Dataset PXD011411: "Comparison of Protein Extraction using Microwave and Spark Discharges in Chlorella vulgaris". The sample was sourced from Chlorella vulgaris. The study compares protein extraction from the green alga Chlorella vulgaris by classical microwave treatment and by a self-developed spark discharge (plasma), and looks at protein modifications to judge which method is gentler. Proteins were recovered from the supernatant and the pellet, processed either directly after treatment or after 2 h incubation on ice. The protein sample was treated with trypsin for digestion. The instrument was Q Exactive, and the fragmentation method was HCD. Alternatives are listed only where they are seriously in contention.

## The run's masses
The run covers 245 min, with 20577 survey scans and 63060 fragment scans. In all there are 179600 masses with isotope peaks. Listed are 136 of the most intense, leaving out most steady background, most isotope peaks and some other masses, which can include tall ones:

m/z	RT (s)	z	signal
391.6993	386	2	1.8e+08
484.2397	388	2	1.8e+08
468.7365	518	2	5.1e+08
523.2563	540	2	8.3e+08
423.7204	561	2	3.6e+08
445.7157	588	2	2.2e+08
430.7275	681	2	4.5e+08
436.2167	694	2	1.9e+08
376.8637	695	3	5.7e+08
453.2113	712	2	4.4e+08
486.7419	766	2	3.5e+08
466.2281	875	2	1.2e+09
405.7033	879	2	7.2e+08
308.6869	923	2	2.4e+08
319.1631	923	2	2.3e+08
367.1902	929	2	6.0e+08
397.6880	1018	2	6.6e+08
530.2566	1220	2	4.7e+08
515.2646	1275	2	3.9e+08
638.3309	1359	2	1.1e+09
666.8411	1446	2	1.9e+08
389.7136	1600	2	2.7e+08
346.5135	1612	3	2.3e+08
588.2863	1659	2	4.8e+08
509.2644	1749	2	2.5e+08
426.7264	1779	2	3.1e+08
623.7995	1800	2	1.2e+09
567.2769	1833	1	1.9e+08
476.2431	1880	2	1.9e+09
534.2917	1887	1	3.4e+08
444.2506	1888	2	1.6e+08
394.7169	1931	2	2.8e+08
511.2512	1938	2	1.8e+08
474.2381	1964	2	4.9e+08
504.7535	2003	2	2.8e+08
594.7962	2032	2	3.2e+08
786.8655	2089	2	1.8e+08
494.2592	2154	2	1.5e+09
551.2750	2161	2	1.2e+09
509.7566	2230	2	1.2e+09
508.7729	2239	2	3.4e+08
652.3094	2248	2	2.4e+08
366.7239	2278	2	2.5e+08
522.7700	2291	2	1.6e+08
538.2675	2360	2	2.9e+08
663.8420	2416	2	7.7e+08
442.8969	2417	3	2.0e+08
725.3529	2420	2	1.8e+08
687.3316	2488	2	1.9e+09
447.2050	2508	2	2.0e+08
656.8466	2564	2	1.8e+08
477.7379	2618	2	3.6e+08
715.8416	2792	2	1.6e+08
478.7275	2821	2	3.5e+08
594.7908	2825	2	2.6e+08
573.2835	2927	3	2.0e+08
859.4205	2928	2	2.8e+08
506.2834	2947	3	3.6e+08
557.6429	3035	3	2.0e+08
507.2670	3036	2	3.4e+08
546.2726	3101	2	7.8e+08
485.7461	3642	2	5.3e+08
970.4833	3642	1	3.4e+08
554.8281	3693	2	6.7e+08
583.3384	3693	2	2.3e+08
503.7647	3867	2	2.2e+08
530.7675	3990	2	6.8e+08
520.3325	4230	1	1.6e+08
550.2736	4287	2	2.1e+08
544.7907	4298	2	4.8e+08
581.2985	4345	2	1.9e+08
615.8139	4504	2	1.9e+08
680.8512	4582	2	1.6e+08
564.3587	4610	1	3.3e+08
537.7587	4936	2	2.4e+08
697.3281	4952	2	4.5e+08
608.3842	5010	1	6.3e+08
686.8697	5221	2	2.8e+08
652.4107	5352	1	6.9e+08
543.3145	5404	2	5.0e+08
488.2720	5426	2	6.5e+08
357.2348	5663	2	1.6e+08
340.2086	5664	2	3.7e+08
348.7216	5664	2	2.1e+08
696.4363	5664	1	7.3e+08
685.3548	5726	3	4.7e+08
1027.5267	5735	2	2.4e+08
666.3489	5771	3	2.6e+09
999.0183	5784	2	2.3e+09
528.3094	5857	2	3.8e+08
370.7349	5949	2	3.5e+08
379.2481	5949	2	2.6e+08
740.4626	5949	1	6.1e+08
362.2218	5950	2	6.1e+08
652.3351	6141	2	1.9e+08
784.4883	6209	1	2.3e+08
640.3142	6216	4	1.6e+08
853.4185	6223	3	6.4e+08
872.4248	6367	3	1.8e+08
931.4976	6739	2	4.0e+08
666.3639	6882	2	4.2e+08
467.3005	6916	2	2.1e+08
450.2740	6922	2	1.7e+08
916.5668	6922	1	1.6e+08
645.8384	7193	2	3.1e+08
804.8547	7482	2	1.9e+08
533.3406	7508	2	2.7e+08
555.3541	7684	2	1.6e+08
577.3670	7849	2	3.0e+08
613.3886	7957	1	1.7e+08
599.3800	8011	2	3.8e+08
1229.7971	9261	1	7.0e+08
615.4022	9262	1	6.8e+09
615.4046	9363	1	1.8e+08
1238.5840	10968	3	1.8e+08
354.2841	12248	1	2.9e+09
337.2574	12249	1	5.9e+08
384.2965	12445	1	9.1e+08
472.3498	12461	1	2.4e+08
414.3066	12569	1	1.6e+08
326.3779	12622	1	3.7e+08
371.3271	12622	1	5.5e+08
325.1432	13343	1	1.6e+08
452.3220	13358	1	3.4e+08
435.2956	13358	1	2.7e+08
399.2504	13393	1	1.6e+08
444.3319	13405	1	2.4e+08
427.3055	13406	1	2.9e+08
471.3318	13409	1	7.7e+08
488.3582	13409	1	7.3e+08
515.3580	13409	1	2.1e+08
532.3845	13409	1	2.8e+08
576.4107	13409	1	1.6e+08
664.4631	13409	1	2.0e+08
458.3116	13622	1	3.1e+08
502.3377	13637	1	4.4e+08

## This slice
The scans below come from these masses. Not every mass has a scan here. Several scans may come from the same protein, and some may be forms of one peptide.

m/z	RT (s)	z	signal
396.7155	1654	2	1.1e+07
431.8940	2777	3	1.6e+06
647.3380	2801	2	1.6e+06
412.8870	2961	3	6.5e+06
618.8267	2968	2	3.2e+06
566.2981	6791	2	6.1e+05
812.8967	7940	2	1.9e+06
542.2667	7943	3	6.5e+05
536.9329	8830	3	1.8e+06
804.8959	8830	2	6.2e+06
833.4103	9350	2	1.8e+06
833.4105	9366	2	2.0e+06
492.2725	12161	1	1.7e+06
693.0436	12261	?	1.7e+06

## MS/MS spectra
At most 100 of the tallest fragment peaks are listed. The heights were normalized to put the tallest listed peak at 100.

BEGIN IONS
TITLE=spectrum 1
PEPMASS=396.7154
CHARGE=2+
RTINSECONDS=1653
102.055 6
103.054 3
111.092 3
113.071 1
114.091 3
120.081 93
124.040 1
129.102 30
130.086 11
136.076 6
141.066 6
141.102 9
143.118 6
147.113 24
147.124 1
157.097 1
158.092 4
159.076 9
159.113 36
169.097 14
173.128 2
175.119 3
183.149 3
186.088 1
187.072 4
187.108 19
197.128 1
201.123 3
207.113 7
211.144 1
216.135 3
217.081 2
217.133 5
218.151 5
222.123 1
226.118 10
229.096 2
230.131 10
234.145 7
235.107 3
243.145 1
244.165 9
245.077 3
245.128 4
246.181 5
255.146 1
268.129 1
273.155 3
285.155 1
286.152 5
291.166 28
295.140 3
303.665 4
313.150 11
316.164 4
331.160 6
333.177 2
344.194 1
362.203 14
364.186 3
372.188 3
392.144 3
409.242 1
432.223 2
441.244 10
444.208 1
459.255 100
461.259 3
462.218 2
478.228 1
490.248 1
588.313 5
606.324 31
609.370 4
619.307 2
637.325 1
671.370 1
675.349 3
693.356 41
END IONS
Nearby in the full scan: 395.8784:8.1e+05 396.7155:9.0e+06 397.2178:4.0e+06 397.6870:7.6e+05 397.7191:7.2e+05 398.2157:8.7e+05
Peak labels:
* 459.255 = y5
* 120.081 = imm F
* 693.356 = y7
* 159.113 = a2
* 606.324 = y6
* 129.102 = y1-H2O
* 291.166 = y3
* 147.113 = y1
* 187.108 = b2
* 169.097 = b2-H2O
* 362.203 = y4
* 313.150 = internal PAGS
* 130.086 = y1-NH3
* 230.131 = y5 2+
* 441.244 = y5-H2O
* 226.118 = internal PAG
* 207.113 = internal SF-CO
* 234.145 = y2
* 217.133 = internal FP-CO
* 588.313 = y6-H2O
* 316.164 = b3-H2O
* 245.128 = internal FP
* 303.665 = y6 2+
* 235.107 = internal SF
* 216.135 = y2-H2O
* 273.155 = y3-H2O
* 675.349 = y7-H2O
* 344.194 = y4-H2O
Likeliest peptide: VSFPAGSK
P(correct): 99%
Source protein: FAS1 domain-containing protein (D9Q98_008150, A0A9D4YST7)

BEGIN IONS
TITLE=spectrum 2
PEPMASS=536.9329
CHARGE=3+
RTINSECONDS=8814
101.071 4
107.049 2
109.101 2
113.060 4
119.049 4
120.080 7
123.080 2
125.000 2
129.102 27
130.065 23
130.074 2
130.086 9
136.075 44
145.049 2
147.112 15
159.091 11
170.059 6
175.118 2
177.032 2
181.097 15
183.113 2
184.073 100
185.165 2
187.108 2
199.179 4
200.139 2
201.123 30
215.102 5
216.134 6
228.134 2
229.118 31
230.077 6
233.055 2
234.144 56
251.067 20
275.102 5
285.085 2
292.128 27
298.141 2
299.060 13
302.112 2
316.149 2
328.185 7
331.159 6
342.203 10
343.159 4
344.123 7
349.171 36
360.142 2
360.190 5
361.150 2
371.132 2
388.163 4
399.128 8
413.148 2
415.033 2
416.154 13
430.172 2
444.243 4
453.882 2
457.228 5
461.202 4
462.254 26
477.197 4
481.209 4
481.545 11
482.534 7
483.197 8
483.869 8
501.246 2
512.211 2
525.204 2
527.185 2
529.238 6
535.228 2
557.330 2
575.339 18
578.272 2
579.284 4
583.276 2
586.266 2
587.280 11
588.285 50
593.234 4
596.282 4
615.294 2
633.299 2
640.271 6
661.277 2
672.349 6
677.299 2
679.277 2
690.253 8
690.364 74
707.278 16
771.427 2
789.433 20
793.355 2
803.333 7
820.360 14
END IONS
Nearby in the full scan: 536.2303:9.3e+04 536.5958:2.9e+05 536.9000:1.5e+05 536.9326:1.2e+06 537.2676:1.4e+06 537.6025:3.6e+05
Peak labels:
* 690.364 = y6
* 234.144 = y2
* 136.075 = imm Y
* 349.171 = y3
* 229.118 = internal DL
* 201.123 = internal DL-CO
* 129.102 = y1-H2O
* 292.128 = b2
* 462.254 = y4
* 789.433 = y7
* 575.339 = y5
* 707.278 = b5
* 147.112 = y1
* 820.360 = b6
* 416.154 = internal WDN
* 159.091 = imm W
* 342.203 = internal DLL
* 130.086 = y1-NH3
* 690.253 = b5-NH3
* 328.185 = internal LVD
* 803.333 = b6-NH3
* 216.134 = y2-H2O
* 331.159 = y3-H2O
* 230.077 = internal DN
* 672.349 = y6-H2O
* 529.238 = internal WDNL
* 457.228 = internal DLLD
* 275.102 = b2-NH3
* 215.102 = internal VD
* 444.243 = y4-H2O
* 343.159 = internal DNL
* 593.234 = b4
* 101.071 = imm Q
* 430.172 = internal QWD
* 302.112 = internal WD
* 316.149 = internal LDS
* 228.134 = internal NL
* 679.277 = a5
* 200.139 = internal NL-CO
* 187.108 = internal VD-CO
* 557.330 = y5-H2O
* 771.427 = y7-H2O
* 298.141 = internal LDS-H2O
Likeliest peptide: YQWDNLVDLLDSK
P(correct): 99%
Source protein: FAS1 domain-containing protein (D9Q98_008150, A0A9D4YST7)

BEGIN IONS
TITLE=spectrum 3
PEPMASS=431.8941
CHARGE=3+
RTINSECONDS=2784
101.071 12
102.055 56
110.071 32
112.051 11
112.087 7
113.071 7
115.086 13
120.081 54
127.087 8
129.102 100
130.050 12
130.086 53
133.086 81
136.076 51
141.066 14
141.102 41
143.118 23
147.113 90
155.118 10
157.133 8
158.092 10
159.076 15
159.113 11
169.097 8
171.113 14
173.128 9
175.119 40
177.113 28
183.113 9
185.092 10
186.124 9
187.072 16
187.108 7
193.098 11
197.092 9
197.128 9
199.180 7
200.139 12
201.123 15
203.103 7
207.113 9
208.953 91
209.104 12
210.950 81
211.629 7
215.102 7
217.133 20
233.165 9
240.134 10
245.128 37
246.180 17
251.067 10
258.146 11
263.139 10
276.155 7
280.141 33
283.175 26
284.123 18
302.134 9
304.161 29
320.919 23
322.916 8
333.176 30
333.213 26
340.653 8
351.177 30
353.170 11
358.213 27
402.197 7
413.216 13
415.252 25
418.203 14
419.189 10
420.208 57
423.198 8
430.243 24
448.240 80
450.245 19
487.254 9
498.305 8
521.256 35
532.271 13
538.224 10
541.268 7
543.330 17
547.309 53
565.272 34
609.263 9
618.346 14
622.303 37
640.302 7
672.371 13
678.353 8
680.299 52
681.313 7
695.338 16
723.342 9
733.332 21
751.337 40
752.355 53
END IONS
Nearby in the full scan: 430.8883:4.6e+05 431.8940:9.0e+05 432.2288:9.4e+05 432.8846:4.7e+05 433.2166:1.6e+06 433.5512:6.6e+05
Peak labels:
* 129.102 = y1-H2O
* 147.113 = y1
* 133.086 = b2-H2O 2+
* 420.208 = y4
* 102.055 = imm E
* 120.081 = imm F
* 130.086 = y1-NH3
* 622.303 = y6
* 521.256 = y5
* 333.176 = y3
* 358.213 = internal PFL
* 283.175 = b2
* 430.243 = b3
* 733.332 = y7-H2O
* 543.330 = b4
* 413.216 = b3-NH3
* 672.371 = b5
* 258.146 = y2-H2O
* 487.254 = internal PFLE
* 186.124 = b1
* 207.113 = b3-NH3 2+
* 276.155 = y2
* 402.197 = y4-H2O
Likeliest peptide: (+57.02)-KPFLETTSGEK
P(correct): 80%
Also possible: K(+57.02)PFLETTSGEK 5%
Source protein: FAS1 domain-containing protein (D9Q98_008150, A0A9D4YST7)

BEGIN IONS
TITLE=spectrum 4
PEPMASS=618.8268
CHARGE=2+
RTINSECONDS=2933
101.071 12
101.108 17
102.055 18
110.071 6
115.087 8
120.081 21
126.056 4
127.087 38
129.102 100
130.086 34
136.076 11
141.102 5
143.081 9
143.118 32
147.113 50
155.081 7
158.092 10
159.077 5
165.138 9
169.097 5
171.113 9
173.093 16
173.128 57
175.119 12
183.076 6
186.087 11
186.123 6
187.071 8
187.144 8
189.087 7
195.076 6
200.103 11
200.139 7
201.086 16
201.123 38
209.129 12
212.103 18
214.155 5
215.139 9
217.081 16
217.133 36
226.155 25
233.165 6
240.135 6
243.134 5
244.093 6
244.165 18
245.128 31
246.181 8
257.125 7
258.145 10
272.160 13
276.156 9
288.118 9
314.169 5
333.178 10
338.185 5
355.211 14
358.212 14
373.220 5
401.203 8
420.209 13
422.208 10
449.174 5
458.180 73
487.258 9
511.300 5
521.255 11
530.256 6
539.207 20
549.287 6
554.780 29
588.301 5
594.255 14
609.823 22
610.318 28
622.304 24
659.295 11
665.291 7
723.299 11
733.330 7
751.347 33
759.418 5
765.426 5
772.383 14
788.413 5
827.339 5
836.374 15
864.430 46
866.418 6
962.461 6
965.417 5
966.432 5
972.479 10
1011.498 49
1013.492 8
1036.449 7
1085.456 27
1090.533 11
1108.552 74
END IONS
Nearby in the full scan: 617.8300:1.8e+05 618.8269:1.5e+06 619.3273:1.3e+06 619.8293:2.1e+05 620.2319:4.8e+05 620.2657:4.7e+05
Peak labels:
* 129.102 = y1-H2O
* 1108.552 = y10
* 147.113 = y1
* 1011.498 = y9
* 864.430 = y8
* 130.086 = y1-NH3
* 751.347 = y7
* 554.780 = y10 2+
* 610.318 = p-NH3 2+
* 226.155 = b2
* 622.304 = y6
* 609.823 = p-H2O 2+
* 120.081 = imm F
* 102.055 = imm E
* 101.108 = a1
* 355.211 = b3-H2O
* 358.212 = internal PFL
* 420.209 = y4
* 209.129 = b2-NH3
* 521.255 = y5
* 1090.533 = b10
* 333.178 = y3
* 258.145 = y2-H2O
* 487.258 = internal PFLE
* 276.156 = y2
* 733.330 = y7-H2O
* 588.301 = internal PFLET
* 373.220 = b3
Likeliest peptide: KPFLETTSGEK
P(correct): 99%
Source protein: FAS1 domain-containing protein (D9Q98_008150, A0A9D4YST7)

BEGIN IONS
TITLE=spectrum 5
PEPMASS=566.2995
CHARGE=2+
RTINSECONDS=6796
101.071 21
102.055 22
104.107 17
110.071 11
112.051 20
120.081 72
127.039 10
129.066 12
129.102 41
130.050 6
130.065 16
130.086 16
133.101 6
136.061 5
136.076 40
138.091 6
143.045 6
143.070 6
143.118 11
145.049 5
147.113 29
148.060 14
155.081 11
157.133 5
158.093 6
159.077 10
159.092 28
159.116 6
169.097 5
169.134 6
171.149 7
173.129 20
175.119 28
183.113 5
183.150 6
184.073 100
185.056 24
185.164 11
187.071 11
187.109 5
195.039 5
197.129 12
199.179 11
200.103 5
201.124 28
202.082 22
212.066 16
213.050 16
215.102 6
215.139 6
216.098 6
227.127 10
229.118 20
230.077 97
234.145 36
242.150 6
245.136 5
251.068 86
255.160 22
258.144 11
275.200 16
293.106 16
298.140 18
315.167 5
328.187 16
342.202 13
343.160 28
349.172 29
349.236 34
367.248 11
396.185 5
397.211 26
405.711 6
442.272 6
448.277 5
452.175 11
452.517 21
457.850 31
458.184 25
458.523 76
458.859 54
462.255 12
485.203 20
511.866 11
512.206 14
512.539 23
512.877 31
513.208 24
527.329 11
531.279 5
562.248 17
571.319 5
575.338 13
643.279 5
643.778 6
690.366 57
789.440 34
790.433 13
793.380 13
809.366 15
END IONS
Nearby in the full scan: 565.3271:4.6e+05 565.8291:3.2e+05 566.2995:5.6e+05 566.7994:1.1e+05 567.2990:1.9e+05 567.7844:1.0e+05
Compared with scan 2, the neutral mass is about 477.19 Da lighter. Recurring here: that scan's y1, y2, y3, y4, y5, y6 and y7. Moved by the same mass: that scan's b6 to 343.160 (b3 here).
Peak labels:
* 230.077 = b2
* 690.366 = y6
* 129.102 = y1-H2O
* 234.145 = y2
* 789.440 = y7
* 147.113 = y1
* 349.172 = y3
* 343.160 = b3
* 202.082 = a2
* 213.050 = b2-NH3
* 328.187 = internal LVD
* 130.086 = y1-NH3
* 212.066 = b2-H2O
* 342.202 = internal DLL
* 575.338 = y5
* 462.255 = y4
* 315.167 = a3
Likeliest peptide: DNLVDLLDSK
P(correct): 99%
Source protein: FAS1 domain-containing protein (D9Q98_008150, A0A9D4YST7)

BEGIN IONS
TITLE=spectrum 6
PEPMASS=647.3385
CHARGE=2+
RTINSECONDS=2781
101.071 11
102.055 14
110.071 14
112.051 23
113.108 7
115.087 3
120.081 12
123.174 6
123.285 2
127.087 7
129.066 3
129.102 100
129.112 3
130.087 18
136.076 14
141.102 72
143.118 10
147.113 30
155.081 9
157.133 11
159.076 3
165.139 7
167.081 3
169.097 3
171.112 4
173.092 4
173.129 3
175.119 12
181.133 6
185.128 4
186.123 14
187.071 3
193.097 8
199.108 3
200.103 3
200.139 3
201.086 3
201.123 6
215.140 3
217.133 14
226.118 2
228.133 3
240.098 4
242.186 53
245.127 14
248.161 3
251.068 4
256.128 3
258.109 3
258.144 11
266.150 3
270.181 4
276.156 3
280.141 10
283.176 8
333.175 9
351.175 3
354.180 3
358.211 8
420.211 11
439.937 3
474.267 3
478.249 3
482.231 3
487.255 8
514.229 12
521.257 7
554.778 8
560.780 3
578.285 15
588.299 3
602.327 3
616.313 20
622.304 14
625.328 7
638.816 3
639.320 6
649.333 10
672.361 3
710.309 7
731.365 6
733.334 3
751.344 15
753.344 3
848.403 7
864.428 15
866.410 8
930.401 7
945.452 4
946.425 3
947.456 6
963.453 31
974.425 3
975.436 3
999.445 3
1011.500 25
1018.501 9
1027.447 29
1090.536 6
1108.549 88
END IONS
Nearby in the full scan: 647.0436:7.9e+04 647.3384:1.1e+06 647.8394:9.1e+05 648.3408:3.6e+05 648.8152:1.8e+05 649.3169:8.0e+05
Relative to scan 4, this peptide measures about 57.02 Da heavier. The peaks in common include that scan's y4, y5, y6, y7, y8, y9, y10 and y10 2+. Shifted by that mass: scan 4's b2 to 283.176.
Peak labels:
* 129.102 = y1-H2O
* 1108.549 = y10
* 147.113 = y1
* 1011.500 = y9
* 130.087 = y1-NH3
* 864.428 = y8
* 751.344 = y7
* 622.304 = y6
* 102.055 = imm E
* 186.123 = b1
* 120.081 = imm F
* 420.211 = y4
* 258.144 = y2-H2O
* 333.175 = y3
* 358.211 = internal PFL
* 283.176 = b2
* 554.778 = y10 2+
* 487.255 = internal PFLE
* 521.257 = y5
* 1090.536 = y10-H2O
* 588.299 = internal PFLET
* 672.361 = b5
* 638.816 = p-NH3 2+
* 266.150 = b2-NH3
* 733.334 = y7-H2O
* 276.156 = y2
Likeliest peptide: (+57.02)-KPFLETTSGEK
P(correct): 80%
Also possible: K(+57.02)PFLETTSGEK 5%
Source protein: FAS1 domain-containing protein (D9Q98_008150, A0A9D4YST7)

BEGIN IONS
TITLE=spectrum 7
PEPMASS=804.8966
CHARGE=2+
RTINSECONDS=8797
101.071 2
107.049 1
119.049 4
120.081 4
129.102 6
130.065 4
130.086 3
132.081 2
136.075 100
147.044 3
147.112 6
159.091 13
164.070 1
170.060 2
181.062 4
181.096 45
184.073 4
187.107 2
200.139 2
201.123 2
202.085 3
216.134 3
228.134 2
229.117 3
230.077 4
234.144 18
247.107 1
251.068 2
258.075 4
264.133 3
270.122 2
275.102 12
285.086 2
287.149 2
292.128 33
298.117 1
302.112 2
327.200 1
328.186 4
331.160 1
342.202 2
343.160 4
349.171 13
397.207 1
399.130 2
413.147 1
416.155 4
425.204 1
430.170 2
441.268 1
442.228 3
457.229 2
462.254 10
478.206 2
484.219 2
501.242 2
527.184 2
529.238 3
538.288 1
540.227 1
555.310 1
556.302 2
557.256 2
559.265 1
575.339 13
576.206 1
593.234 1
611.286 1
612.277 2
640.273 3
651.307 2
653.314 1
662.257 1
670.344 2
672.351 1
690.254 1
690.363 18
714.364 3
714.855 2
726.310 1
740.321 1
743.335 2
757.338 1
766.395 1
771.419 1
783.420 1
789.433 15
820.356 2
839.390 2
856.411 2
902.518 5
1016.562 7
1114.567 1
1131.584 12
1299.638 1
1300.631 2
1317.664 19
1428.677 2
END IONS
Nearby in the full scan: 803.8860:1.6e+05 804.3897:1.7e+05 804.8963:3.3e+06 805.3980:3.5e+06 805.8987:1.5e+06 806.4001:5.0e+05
The same neutral mass as scan 2, at another charge and at about the same time. Recurring here: scan 2's b6, y1, y2, y3, y4, y5, y6 and y7.
Peak labels:
* 136.075 = imm Y
* 292.128 = b2
* 1317.664 = y11
* 234.144 = y2
* 690.363 = y6
* 789.433 = y7
* 575.339 = y5
* 159.091 = imm W
* 349.171 = y3
* 275.102 = b2-NH3
* 1131.584 = y10
* 462.254 = y4
* 1016.562 = y9
* 129.102 = y1-H2O
* 147.112 = y1
* 902.518 = y8
* 416.155 = internal WDN
* 343.160 = internal DNL
* 230.077 = internal DN
* 328.186 = internal LVD
* 529.238 = internal WDNL
* 442.228 = internal DNLV
* 714.364 = y12-H2O 2+
* 216.134 = y2-H2O
* 264.133 = a2
* 130.086 = y1-NH3
* 229.117 = internal DL
* 342.202 = internal DLL
* 228.134 = internal NL
* 714.855 = y12-NH3 2+
* 302.112 = internal WD
* 101.071 = imm Q
* 200.139 = internal NL-CO
* 201.123 = internal DL-CO
* 1300.631 = y11-NH3
* 430.170 = internal QWD
* 820.356 = b6
* 478.206 = b3
* 457.229 = internal DLLD
* 690.254 = b5-NH3
* 593.234 = b4
* 1114.567 = y10-NH3
* 327.200 = internal NLV
* 672.351 = y6-H2O
* 771.419 = y7-H2O
* 331.160 = y3-H2O
* 576.206 = b4-NH3
* 441.268 = internal LVDL
Likeliest peptide: YQWDNLVDLLDSK
P(correct): 99%
Source protein: FAS1 domain-containing protein (D9Q98_008150, A0A9D4YST7)

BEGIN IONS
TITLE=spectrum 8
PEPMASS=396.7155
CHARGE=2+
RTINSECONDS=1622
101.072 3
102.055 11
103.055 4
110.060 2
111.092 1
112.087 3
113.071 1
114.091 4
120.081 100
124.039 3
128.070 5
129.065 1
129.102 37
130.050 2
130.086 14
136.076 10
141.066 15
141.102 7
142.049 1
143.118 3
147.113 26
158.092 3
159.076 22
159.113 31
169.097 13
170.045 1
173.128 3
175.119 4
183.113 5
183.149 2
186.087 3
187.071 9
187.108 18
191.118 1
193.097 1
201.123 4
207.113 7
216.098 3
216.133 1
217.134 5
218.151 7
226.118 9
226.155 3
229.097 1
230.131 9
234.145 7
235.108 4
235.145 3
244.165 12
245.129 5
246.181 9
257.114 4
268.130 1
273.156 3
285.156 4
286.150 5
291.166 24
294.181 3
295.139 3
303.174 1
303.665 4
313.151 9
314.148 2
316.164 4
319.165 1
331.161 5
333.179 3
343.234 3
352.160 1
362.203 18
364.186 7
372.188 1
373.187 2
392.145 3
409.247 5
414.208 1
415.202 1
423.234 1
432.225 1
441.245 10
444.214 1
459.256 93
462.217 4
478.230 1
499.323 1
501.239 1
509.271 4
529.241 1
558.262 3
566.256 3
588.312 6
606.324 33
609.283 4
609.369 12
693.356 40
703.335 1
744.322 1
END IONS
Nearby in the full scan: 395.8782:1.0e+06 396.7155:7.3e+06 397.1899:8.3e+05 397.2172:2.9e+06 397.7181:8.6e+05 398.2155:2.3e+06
The same precursor as scan 1. Shared peaks include scan 1's y2, y3, y4, y5, y5 2+, y6, y6 2+ and y7.
Peak labels:
* 120.081 = imm F
* 459.256 = y5
* 693.356 = y7
* 129.102 = y1-H2O
* 606.324 = y6
* 159.113 = a2
* 147.113 = y1
* 291.166 = y3
* 187.108 = b2
* 362.203 = y4
* 130.086 = y1-NH3
* 169.097 = b2-H2O
* 441.245 = y5-H2O
* 226.118 = internal PAG
* 230.131 = y5 2+
* 313.151 = internal PAGS
* 234.145 = y2
* 207.113 = internal SF-CO
* 588.312 = y6-H2O
* 245.129 = internal FP
* 217.134 = internal FP-CO
* 303.665 = y6 2+
* 316.164 = b3-H2O
* 235.108 = internal SF
* 216.098 = internal AGS
* 273.156 = y3-H2O
* 101.072 = internal AG-CO
* 373.187 = internal FPAG
* 129.065 = internal AG
* 216.133 = y2-H2O
Likeliest peptide: VSFPAGSK
P(correct): 99%
Source protein: FAS1 domain-containing protein (D9Q98_008150, A0A9D4YST7)

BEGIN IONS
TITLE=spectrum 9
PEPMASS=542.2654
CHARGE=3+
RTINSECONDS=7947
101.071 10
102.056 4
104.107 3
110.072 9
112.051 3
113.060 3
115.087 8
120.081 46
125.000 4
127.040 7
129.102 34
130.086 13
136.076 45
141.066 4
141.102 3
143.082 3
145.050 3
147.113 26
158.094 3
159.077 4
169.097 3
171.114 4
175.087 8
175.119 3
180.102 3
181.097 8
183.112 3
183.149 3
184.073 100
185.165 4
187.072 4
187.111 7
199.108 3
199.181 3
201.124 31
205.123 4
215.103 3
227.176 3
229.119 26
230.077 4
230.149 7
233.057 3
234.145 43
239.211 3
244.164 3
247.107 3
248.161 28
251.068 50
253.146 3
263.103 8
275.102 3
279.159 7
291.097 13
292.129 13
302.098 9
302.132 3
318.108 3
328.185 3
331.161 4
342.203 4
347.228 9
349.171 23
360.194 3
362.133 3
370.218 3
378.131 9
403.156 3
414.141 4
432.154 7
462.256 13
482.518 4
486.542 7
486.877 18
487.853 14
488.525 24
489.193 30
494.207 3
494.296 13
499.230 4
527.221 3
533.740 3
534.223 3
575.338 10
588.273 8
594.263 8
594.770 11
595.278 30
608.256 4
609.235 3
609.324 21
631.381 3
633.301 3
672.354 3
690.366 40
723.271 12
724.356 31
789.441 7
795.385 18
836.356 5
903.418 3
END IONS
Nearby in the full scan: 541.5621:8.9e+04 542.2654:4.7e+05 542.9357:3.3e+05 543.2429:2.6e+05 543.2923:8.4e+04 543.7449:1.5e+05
Relative to scan 7, this peptide measures about 16.00 Da heavier. The peaks in common include that scan's b2, y1, y2, y3, y4, y5, y6 and y7. Shifted by that mass: that scan's b3 to 494.207, b4 to 609.235, b6 to 836.356.
Peak labels:
* 136.076 = imm Y
* 234.145 = y2
* 690.366 = y6
* 129.102 = y1-H2O
* 147.113 = y1
* 349.171 = y3
* 462.256 = y4
* 130.086 = y1-NH3
* 292.129 = b2
* 723.271 = b5
* 575.338 = y5
* 101.071 = imm Q
* 175.087 = y3 2+
* 789.441 = y7
* 432.154 = internal W(+15.99)DN
* 836.356 = b6
* 342.203 = internal DLL
* 331.161 = y3-H2O
* 609.235 = b4
* 494.207 = b3
* 328.185 = internal LVD
* 672.354 = y6-H2O
* 275.102 = b2-NH3
Likeliest peptide: YQW(+15.99)DNLVDLLDSK
P(correct): 90%
Source protein: FAS1 domain-containing protein (D9Q98_008150, A0A9D4YST7)

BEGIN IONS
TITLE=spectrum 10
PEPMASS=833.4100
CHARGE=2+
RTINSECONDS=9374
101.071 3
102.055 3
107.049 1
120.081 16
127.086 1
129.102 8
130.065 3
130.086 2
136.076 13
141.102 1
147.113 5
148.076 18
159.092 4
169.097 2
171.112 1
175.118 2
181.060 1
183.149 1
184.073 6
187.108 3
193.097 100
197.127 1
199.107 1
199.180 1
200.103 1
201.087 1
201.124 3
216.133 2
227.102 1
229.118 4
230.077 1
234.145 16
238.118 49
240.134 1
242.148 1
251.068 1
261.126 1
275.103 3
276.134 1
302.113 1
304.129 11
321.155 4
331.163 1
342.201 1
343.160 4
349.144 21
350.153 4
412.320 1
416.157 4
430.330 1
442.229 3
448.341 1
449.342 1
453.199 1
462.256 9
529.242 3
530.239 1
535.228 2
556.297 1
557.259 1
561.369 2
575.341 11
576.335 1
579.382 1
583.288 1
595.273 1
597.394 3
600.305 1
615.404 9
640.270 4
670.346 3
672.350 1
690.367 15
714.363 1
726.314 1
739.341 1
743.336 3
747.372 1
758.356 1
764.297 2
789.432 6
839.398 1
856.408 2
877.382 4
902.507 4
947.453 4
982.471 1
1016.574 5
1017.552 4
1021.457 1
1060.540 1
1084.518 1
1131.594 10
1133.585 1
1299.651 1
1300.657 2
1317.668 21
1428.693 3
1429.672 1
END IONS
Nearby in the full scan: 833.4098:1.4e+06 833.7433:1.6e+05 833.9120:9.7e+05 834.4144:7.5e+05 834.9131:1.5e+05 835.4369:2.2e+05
Compared with scan 7, this peptide measures about 57.03 Da heavier. Shared peaks include that scan's y2, y4, y5, y6, y7, y8, y9 and y10. Moved by the same mass: scan 7's b3 to 535.228, b6 to 877.382.
Peak labels:
* 193.097 = a1
* 349.144 = b2
* 1317.668 = b10
* 234.145 = y2
* 690.367 = y6
* 136.076 = imm Y
* 575.341 = y5
* 1131.594 = y10
* 462.256 = y4
* 129.102 = y1-H2O
* 789.432 = y7
* 147.113 = y1
* 1016.574 = y9
* 321.155 = a2
* 229.118 = internal DL
* 343.160 = internal DNL
* 159.092 = imm W
* 902.507 = y8
* 877.382 = b6
* 416.157 = internal WDN
* 442.229 = internal DNLV
* 101.071 = imm Q
* 529.242 = internal WDNL
* 1428.693 = y12-NH3
* 201.124 = internal DL-CO
* 1300.657 = y11-NH3
* 130.086 = y1-NH3
* 216.133 = y2-H2O
* 535.228 = b3
* 764.297 = b5
* 1299.651 = b10-H2O
* 230.077 = internal DN
* 331.163 = y3-H2O
* 342.201 = internal DLL
* 672.350 = y6-H2O
* 714.363 = y12-H2O 2+
* 302.113 = internal WD
Likeliest peptide: (+57.02)-YQWDNLVDLLDSK
P(correct): 75%
Also possible: anything else 25%
Source protein: FAS1 domain-containing protein (D9Q98_008150, A0A9D4YST7), if the peptide is right

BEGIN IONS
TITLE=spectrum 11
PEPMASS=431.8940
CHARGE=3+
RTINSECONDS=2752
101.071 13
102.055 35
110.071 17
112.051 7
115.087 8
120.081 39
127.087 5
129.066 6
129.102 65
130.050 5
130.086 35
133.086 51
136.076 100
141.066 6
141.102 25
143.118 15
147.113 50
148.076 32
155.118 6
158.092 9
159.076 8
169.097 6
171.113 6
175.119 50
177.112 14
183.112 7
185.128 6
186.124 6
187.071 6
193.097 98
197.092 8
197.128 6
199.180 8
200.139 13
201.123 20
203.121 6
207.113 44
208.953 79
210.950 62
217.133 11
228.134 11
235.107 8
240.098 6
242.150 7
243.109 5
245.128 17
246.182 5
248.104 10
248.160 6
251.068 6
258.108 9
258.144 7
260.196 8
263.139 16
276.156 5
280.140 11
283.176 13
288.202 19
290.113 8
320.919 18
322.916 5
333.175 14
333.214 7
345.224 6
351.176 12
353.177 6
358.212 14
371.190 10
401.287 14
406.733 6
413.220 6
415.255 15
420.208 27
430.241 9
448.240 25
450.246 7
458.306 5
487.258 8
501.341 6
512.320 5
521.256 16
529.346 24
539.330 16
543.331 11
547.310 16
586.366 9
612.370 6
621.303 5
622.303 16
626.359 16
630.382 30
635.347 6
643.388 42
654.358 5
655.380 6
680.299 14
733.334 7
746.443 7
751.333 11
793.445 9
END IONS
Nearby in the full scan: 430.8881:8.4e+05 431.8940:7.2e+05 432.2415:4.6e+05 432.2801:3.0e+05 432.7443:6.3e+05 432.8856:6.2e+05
Against scan 4, this peptide measures about 57.02 Da heavier. Shared peaks include that scan's y1, y2, y3, y4, y5 and y6. Moved by the same mass: scan 4's b2 to 283.176, b3 to 430.241.
Peak labels:
* 129.102 = y1-H2O
* 133.086 = b2-H2O 2+
* 147.113 = y1
* 207.113 = b3-NH3 2+
* 120.081 = imm F
* 130.086 = y1-NH3
* 102.055 = imm E
* 420.208 = y4
* 521.256 = y5
* 622.303 = y6
* 358.212 = internal PFL
* 333.175 = y3
* 283.176 = b2
* 543.331 = b4
* 430.241 = b3
* 487.258 = internal PFLE
* 258.144 = y2-H2O
* 733.334 = y7-H2O
* 186.124 = b1
* 413.220 = b3-NH3
* 654.358 = b5-H2O
* 276.156 = y2
Likeliest peptide: (+57.02)-KPFLETTSGEK
P(correct): 85%
Also possible: K(+57.02)PFLETTSGEK 5%
Source protein: FAS1 domain-containing protein (D9Q98_008150, A0A9D4YST7)

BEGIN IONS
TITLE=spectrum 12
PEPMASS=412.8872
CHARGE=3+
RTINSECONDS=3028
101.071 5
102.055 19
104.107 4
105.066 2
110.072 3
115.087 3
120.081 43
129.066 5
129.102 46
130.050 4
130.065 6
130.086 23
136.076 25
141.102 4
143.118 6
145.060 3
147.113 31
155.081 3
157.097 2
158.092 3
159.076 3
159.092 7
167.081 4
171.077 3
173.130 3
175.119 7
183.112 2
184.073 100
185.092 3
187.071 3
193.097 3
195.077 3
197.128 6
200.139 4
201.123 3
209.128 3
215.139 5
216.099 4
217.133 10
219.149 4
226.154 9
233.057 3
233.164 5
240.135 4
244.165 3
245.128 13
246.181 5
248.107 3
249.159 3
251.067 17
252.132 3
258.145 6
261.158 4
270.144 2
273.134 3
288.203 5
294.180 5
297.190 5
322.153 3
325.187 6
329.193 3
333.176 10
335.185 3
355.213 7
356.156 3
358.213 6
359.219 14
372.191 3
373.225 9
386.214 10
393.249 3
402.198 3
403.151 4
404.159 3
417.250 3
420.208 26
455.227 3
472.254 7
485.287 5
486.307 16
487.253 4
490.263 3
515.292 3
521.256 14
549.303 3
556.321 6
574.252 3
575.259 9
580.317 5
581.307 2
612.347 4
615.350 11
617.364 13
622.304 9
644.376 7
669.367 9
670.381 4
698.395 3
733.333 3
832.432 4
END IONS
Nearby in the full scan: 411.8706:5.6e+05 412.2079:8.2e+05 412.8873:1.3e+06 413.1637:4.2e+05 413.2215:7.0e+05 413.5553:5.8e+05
The same neutral mass as scan 4, at another charge, but 2 min later. Recurring here: that scan's b2, b3, y1, y3, y4, y5 and y6.
Peak labels:
* 129.102 = y1-H2O
* 120.081 = imm F
* 147.113 = y1
* 420.208 = y4
* 130.086 = y1-NH3
* 102.055 = imm E
* 486.307 = b4
* 521.256 = y5
* 615.350 = b5
* 333.176 = y3
* 373.225 = b3
* 622.304 = y6
* 226.154 = b2
* 355.213 = b3-H2O
* 358.213 = internal PFL
* 258.145 = y2-H2O
* 487.253 = internal PFLE
* 402.198 = y4-H2O
* 209.128 = b2-NH3
* 733.333 = y7-H2O
* 105.066 = b2-NH3 2+
Likeliest peptide: KPFLETTSGEK
P(correct): 99%
Source protein: FAS1 domain-containing protein (D9Q98_008150, A0A9D4YST7)
Probable co-eluting peptide: TNWYGPDRPK [z=3] - b2 216.099, y2 244.165, y4 515.292, y5 612.347, y6 669.367, y7 832.432

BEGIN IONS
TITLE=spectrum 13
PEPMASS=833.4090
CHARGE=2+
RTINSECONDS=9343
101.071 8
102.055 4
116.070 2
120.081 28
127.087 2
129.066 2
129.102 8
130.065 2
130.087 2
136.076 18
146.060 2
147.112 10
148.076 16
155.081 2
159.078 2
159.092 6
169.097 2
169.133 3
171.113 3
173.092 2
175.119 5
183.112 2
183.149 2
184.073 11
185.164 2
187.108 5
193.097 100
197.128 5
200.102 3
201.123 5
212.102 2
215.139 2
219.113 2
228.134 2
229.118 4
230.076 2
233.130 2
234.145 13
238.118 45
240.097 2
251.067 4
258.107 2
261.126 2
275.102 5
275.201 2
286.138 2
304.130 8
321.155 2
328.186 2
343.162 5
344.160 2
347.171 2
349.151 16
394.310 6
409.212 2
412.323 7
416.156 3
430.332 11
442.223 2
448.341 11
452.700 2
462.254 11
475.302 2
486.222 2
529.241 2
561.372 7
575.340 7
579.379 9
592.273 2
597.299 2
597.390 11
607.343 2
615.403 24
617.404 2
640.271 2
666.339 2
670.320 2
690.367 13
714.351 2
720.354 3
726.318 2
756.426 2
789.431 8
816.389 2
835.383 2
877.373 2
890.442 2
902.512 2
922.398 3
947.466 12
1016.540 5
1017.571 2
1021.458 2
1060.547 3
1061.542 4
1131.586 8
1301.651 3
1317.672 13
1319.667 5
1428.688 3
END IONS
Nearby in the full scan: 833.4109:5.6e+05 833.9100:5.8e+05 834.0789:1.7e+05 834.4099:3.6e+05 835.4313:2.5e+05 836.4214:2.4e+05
Compared with scan 7, this peptide measures about 57.02 Da heavier. Recurring here: that scan's y1, y2, y4, y5, y6, y7, y8 and y10. Moved by the same mass: scan 7's b2 to 349.151, b6 to 877.373.
Peak labels:
* 193.097 = a1
* 136.076 = imm Y
* 349.151 = b2
* 690.367 = y6
* 234.145 = y2
* 462.254 = y4
* 147.112 = y1
* 129.102 = y1-H2O
* 1131.586 = y10
* 789.431 = y7
* 101.071 = imm Q
* 575.340 = y5
* 159.092 = imm W
* 343.162 = internal DNL
* 1428.688 = y12-NH3
* 416.156 = internal WDN
* 529.241 = internal WDNL
* 130.087 = y1-NH3
* 877.373 = b6
* 714.351 = y12-H2O 2+
* 321.155 = a2
* 902.512 = y8
* 328.186 = internal LVD
Likeliest peptide: (+57.02)-YQWDNLVDLLDSK
P(correct): 75%
Also possible: anything else 25%
Source protein: FAS1 domain-containing protein (D9Q98_008150, A0A9D4YST7), if the peptide is right

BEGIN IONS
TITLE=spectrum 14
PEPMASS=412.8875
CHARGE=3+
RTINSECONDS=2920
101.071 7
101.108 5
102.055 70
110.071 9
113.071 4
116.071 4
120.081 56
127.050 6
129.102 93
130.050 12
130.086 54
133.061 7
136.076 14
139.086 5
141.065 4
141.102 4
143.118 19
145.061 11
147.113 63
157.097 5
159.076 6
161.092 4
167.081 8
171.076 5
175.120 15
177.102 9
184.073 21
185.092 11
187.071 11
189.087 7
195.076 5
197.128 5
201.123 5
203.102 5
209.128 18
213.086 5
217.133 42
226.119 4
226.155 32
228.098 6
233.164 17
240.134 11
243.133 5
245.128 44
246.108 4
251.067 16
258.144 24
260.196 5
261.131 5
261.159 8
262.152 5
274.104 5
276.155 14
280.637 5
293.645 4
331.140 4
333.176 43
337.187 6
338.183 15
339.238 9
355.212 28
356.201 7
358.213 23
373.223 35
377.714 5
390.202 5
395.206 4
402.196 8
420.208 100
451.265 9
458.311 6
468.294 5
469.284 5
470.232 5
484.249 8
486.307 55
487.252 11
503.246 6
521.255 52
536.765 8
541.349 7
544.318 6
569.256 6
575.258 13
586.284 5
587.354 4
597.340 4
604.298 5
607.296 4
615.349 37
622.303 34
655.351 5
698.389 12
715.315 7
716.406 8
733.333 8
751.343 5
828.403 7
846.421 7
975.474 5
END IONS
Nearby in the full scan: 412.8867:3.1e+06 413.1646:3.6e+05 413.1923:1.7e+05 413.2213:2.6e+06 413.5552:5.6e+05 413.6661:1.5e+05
The same precursor as scan 12, but 2 min earlier. Shared peaks include scan 12's b3, b4, b5, y1, y3, y4, y5 and y6.
Peak labels:
* 420.208 = y4
* 129.102 = y1-H2O
* 102.055 = imm E
* 147.113 = y1
* 120.081 = imm F
* 486.307 = b4
* 130.086 = y1-NH3
* 521.255 = y5
* 245.128 = internal PF
* 333.176 = y3
* 217.133 = internal PF-CO
* 615.349 = b5
* 373.223 = b3
* 622.303 = y6
* 226.155 = b2
* 355.212 = b3-H2O
* 258.144 = y2-H2O
* 358.213 = internal PFL
* 209.128 = b2-NH3
* 233.164 = internal FL-CO
* 276.155 = y2
* 698.389 = b6-H2O
* 145.061 = internal SG
* 185.092 = internal TT-H2O
* 187.071 = internal GE
* 487.252 = internal PFLE
* 733.333 = y7-H2O
* 261.159 = internal FL
* 402.196 = y4-H2O
* 536.765 = b10-H2O 2+
* 189.087 = internal TS
* 846.421 = y8-H2O
* 159.076 = internal GE-CO
* 127.050 = internal SG-H2O
* 503.246 = y5-H2O
* 458.311 = a4
* 228.098 = internal TSG-H2O
* 171.076 = internal TS-H2O
* 261.131 = y5 2+
* 390.202 = internal FLE
* 274.104 = internal SGE
* 203.102 = internal TT
* 751.343 = y7
* 468.294 = b4-H2O
* 243.133 = internal LE
* 469.284 = b4-NH3
* 604.298 = y6-H2O
* 101.108 = a1
* 246.108 = internal TSG
* 587.354 = a5
* 597.340 = b5-H2O
* 161.092 = internal TS-CO
Likeliest peptide: KPFLETTSGEK
P(correct): 99%
Source protein: FAS1 domain-containing protein (D9Q98_008150, A0A9D4YST7)

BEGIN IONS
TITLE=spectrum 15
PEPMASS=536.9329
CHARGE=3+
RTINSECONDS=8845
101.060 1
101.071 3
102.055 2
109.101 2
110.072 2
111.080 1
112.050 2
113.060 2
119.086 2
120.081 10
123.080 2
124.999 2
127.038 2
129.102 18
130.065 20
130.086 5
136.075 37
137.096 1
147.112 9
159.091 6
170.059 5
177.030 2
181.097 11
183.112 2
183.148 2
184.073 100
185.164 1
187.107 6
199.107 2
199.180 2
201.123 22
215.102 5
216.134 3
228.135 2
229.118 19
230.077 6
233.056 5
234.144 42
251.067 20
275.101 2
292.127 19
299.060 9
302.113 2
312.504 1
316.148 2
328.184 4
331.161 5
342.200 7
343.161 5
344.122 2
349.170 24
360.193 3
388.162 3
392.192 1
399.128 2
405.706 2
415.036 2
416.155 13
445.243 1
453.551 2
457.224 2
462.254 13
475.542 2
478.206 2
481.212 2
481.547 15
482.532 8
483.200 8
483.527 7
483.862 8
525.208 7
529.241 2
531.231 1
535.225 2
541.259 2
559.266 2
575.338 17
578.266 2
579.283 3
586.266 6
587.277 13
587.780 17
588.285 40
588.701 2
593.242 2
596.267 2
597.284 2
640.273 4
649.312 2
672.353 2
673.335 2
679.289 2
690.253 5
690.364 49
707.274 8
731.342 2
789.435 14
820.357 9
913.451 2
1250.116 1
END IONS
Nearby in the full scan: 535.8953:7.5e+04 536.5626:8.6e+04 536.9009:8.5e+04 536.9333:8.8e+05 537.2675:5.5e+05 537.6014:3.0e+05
The same precursor as scan 2. Shared peaks include that scan's b6, y1, y2, y3, y4, y5, y6 and y7.
Peak labels:
* 690.364 = y6
* 234.144 = y2
* 136.075 = imm Y
* 349.170 = y3
* 292.127 = b2
* 129.102 = y1-H2O
* 575.338 = y5
* 789.435 = y7
* 462.254 = y4
* 416.155 = internal WDN
* 147.112 = y1
* 820.357 = b6
* 707.274 = b5
* 342.200 = internal DLL
* 159.091 = imm W
* 331.161 = y3-H2O
* 130.086 = y1-NH3
* 343.161 = internal DNL
* 690.253 = b5-NH3
* 328.184 = internal LVD
* 216.134 = y2-H2O
* 101.071 = imm Q
* 275.101 = b2-NH3
* 529.241 = internal WDNL
* 316.148 = internal LDS
* 672.353 = y6-H2O
* 478.206 = b3
* 673.335 = y6-NH3
* 457.224 = internal DLLD
Likeliest peptide: YQWDNLVDLLDSK
P(correct): 99%
Source protein: FAS1 domain-containing protein (D9Q98_008150, A0A9D4YST7)

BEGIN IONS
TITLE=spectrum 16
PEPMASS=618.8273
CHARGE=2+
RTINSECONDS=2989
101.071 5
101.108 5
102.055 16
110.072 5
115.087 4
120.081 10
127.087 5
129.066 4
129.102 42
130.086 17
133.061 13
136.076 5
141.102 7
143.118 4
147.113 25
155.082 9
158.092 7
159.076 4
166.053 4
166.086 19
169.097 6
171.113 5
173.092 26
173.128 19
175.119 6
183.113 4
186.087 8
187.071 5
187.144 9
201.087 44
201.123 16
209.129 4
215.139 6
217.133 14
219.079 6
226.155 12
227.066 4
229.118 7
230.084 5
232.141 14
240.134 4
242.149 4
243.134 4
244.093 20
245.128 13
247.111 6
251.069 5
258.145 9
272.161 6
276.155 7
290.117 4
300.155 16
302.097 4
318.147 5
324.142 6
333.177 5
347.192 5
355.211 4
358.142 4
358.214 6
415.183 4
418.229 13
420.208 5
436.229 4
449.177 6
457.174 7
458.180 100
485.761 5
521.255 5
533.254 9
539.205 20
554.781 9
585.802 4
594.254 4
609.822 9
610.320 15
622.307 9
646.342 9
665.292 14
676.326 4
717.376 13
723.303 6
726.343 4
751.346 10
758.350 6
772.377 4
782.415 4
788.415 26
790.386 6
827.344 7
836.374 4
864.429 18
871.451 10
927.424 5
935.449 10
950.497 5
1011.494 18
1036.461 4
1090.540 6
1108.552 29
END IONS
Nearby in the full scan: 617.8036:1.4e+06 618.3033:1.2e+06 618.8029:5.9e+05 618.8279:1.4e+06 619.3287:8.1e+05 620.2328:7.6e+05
The same neutral mass as scan 12, at another charge. Recurring here: scan 12's b2, y1, y3, y4, y5 and y6.
Peak labels:
* 129.102 = y1-H2O
* 1108.552 = y10
* 147.113 = y1
* 864.429 = y8
* 1011.494 = y9
* 130.086 = y1-NH3
* 102.055 = imm E
* 226.155 = b2
* 120.081 = imm F
* 751.346 = y7
* 554.781 = y10 2+
* 258.145 = y2-H2O
* 609.822 = p-H2O 2+
* 622.307 = y6
* 276.155 = y2
* 358.214 = internal PFL
* 1090.540 = b10
* 333.177 = y3
* 420.208 = y4
* 521.255 = y5
* 101.108 = a1
* 355.211 = b3-H2O
* 209.129 = b2-NH3
Likeliest peptide: KPFLETTSGEK
P(correct): 99%
Source protein: FAS1 domain-containing protein (D9Q98_008150, A0A9D4YST7)
Probable co-eluting peptide: AEVM(+15.99)AALDAAEK [z=2] - b2 201.087, b3 300.155, y3 347.192, y4 418.229, y5 533.254, y6 646.342, y7 717.376, y8 788.415, y9 935.449

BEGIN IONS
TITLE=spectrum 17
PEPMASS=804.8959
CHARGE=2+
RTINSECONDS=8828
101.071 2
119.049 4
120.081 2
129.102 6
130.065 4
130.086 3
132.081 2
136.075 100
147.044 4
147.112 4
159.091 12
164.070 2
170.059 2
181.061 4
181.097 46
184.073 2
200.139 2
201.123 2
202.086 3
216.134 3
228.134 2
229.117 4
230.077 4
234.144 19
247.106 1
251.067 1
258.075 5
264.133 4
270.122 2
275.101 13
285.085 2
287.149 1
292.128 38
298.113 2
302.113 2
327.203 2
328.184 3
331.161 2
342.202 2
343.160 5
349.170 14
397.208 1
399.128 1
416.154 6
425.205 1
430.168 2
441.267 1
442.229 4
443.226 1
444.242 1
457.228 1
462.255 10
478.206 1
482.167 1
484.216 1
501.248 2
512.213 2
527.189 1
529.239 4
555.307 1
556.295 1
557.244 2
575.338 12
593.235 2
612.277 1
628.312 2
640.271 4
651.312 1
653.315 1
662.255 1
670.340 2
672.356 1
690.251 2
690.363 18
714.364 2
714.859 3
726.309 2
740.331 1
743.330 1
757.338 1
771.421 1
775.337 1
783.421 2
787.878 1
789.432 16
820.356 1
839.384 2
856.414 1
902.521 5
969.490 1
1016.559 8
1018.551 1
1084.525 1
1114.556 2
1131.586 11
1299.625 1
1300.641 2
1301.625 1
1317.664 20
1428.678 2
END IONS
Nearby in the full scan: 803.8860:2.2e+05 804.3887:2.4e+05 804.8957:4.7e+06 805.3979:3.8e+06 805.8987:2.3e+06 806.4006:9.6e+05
The same neutral mass as scan 2, at another charge and at about the same time. Recurring here: scan 2's b6, y1, y2, y3, y4, y5, y6 and y7.
Peak labels:
* 136.075 = imm Y
* 292.128 = b2
* 1317.664 = y11
* 234.144 = y2
* 690.363 = y6
* 789.432 = y7
* 349.170 = y3
* 275.101 = b2-NH3
* 159.091 = imm W
* 575.338 = y5
* 1131.586 = y10
* 462.255 = y4
* 1016.559 = y9
* 129.102 = y1-H2O
* 416.154 = internal WDN
* 902.521 = y8
* 343.160 = internal DNL
* 230.077 = internal DN
* 147.112 = y1
* 442.229 = internal DNLV
* 529.239 = internal WDNL
* 264.133 = a2
* 229.117 = internal DL
* 328.184 = internal LVD
* 216.134 = y2-H2O
* 714.859 = y12-H2O 2+ isotope
* 130.086 = y1-NH3
* 342.202 = internal DLL
* 228.134 = internal NL
* 302.113 = internal WD
* 1300.641 = y11-NH3
* 101.071 = imm Q
* 593.235 = b4
* 714.364 = y12-H2O 2+
* 430.168 = internal QWD
* 690.251 = b5-NH3
* 201.123 = internal DL-CO
* 331.161 = y3-H2O
* 200.139 = internal NL-CO
* 1114.556 = y10-NH3
* 327.203 = internal NLV
* 457.228 = internal DLLD
* 820.356 = b6
* 478.206 = b3
* 771.421 = y7-H2O
* 444.242 = y4-H2O
* 672.356 = y6-H2O
* 441.267 = internal LVDL
Likeliest peptide: YQWDNLVDLLDSK
P(correct): 99%
Source protein: FAS1 domain-containing protein (D9Q98_008150, A0A9D4YST7)

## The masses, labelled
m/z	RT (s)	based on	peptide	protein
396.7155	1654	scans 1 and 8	VSFPAGSK	FAS1 domain-containing protein (A0A9D4YST7)
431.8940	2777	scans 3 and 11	(+57.02)-KPFLETTSGEK (site uncertain)	FAS1 domain-containing protein (A0A9D4YST7)
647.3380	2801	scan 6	(+57.02)-KPFLETTSGEK (site uncertain)	FAS1 domain-containing protein (A0A9D4YST7)
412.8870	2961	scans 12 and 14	KPFLETTSGEK	FAS1 domain-containing protein (A0A9D4YST7)
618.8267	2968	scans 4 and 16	KPFLETTSGEK	FAS1 domain-containing protein (A0A9D4YST7)
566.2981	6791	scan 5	DNLVDLLDSK	FAS1 domain-containing protein (A0A9D4YST7)
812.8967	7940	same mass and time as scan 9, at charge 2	YQW(+15.99)DNLVDLLDSK	FAS1 domain-containing protein (A0A9D4YST7)
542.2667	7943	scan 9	YQW(+15.99)DNLVDLLDSK	FAS1 domain-containing protein (A0A9D4YST7)
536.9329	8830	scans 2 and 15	YQWDNLVDLLDSK	FAS1 domain-containing protein (A0A9D4YST7)
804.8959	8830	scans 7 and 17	YQWDNLVDLLDSK	FAS1 domain-containing protein (A0A9D4YST7)
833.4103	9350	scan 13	(+57.02)-YQWDNLVDLLDSK (uncertain)	FAS1 domain-containing protein (A0A9D4YST7), if the peptide is right
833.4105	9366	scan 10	(+57.02)-YQWDNLVDLLDSK (uncertain)	FAS1 domain-containing protein (A0A9D4YST7), if the peptide is right
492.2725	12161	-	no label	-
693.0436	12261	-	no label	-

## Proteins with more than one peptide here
- Scans 1, 2, 3, 4, 5, 6, 7, 8, 9, 11, 12, 14, 15, 16 and 17: 4 peptides of FAS1 domain-containing protein (D9Q98_008150, A0A9D4YST7). These scans cover residues 29-41 and 129-147 of its 185 residues. Scans 10 and 13 may belong here too.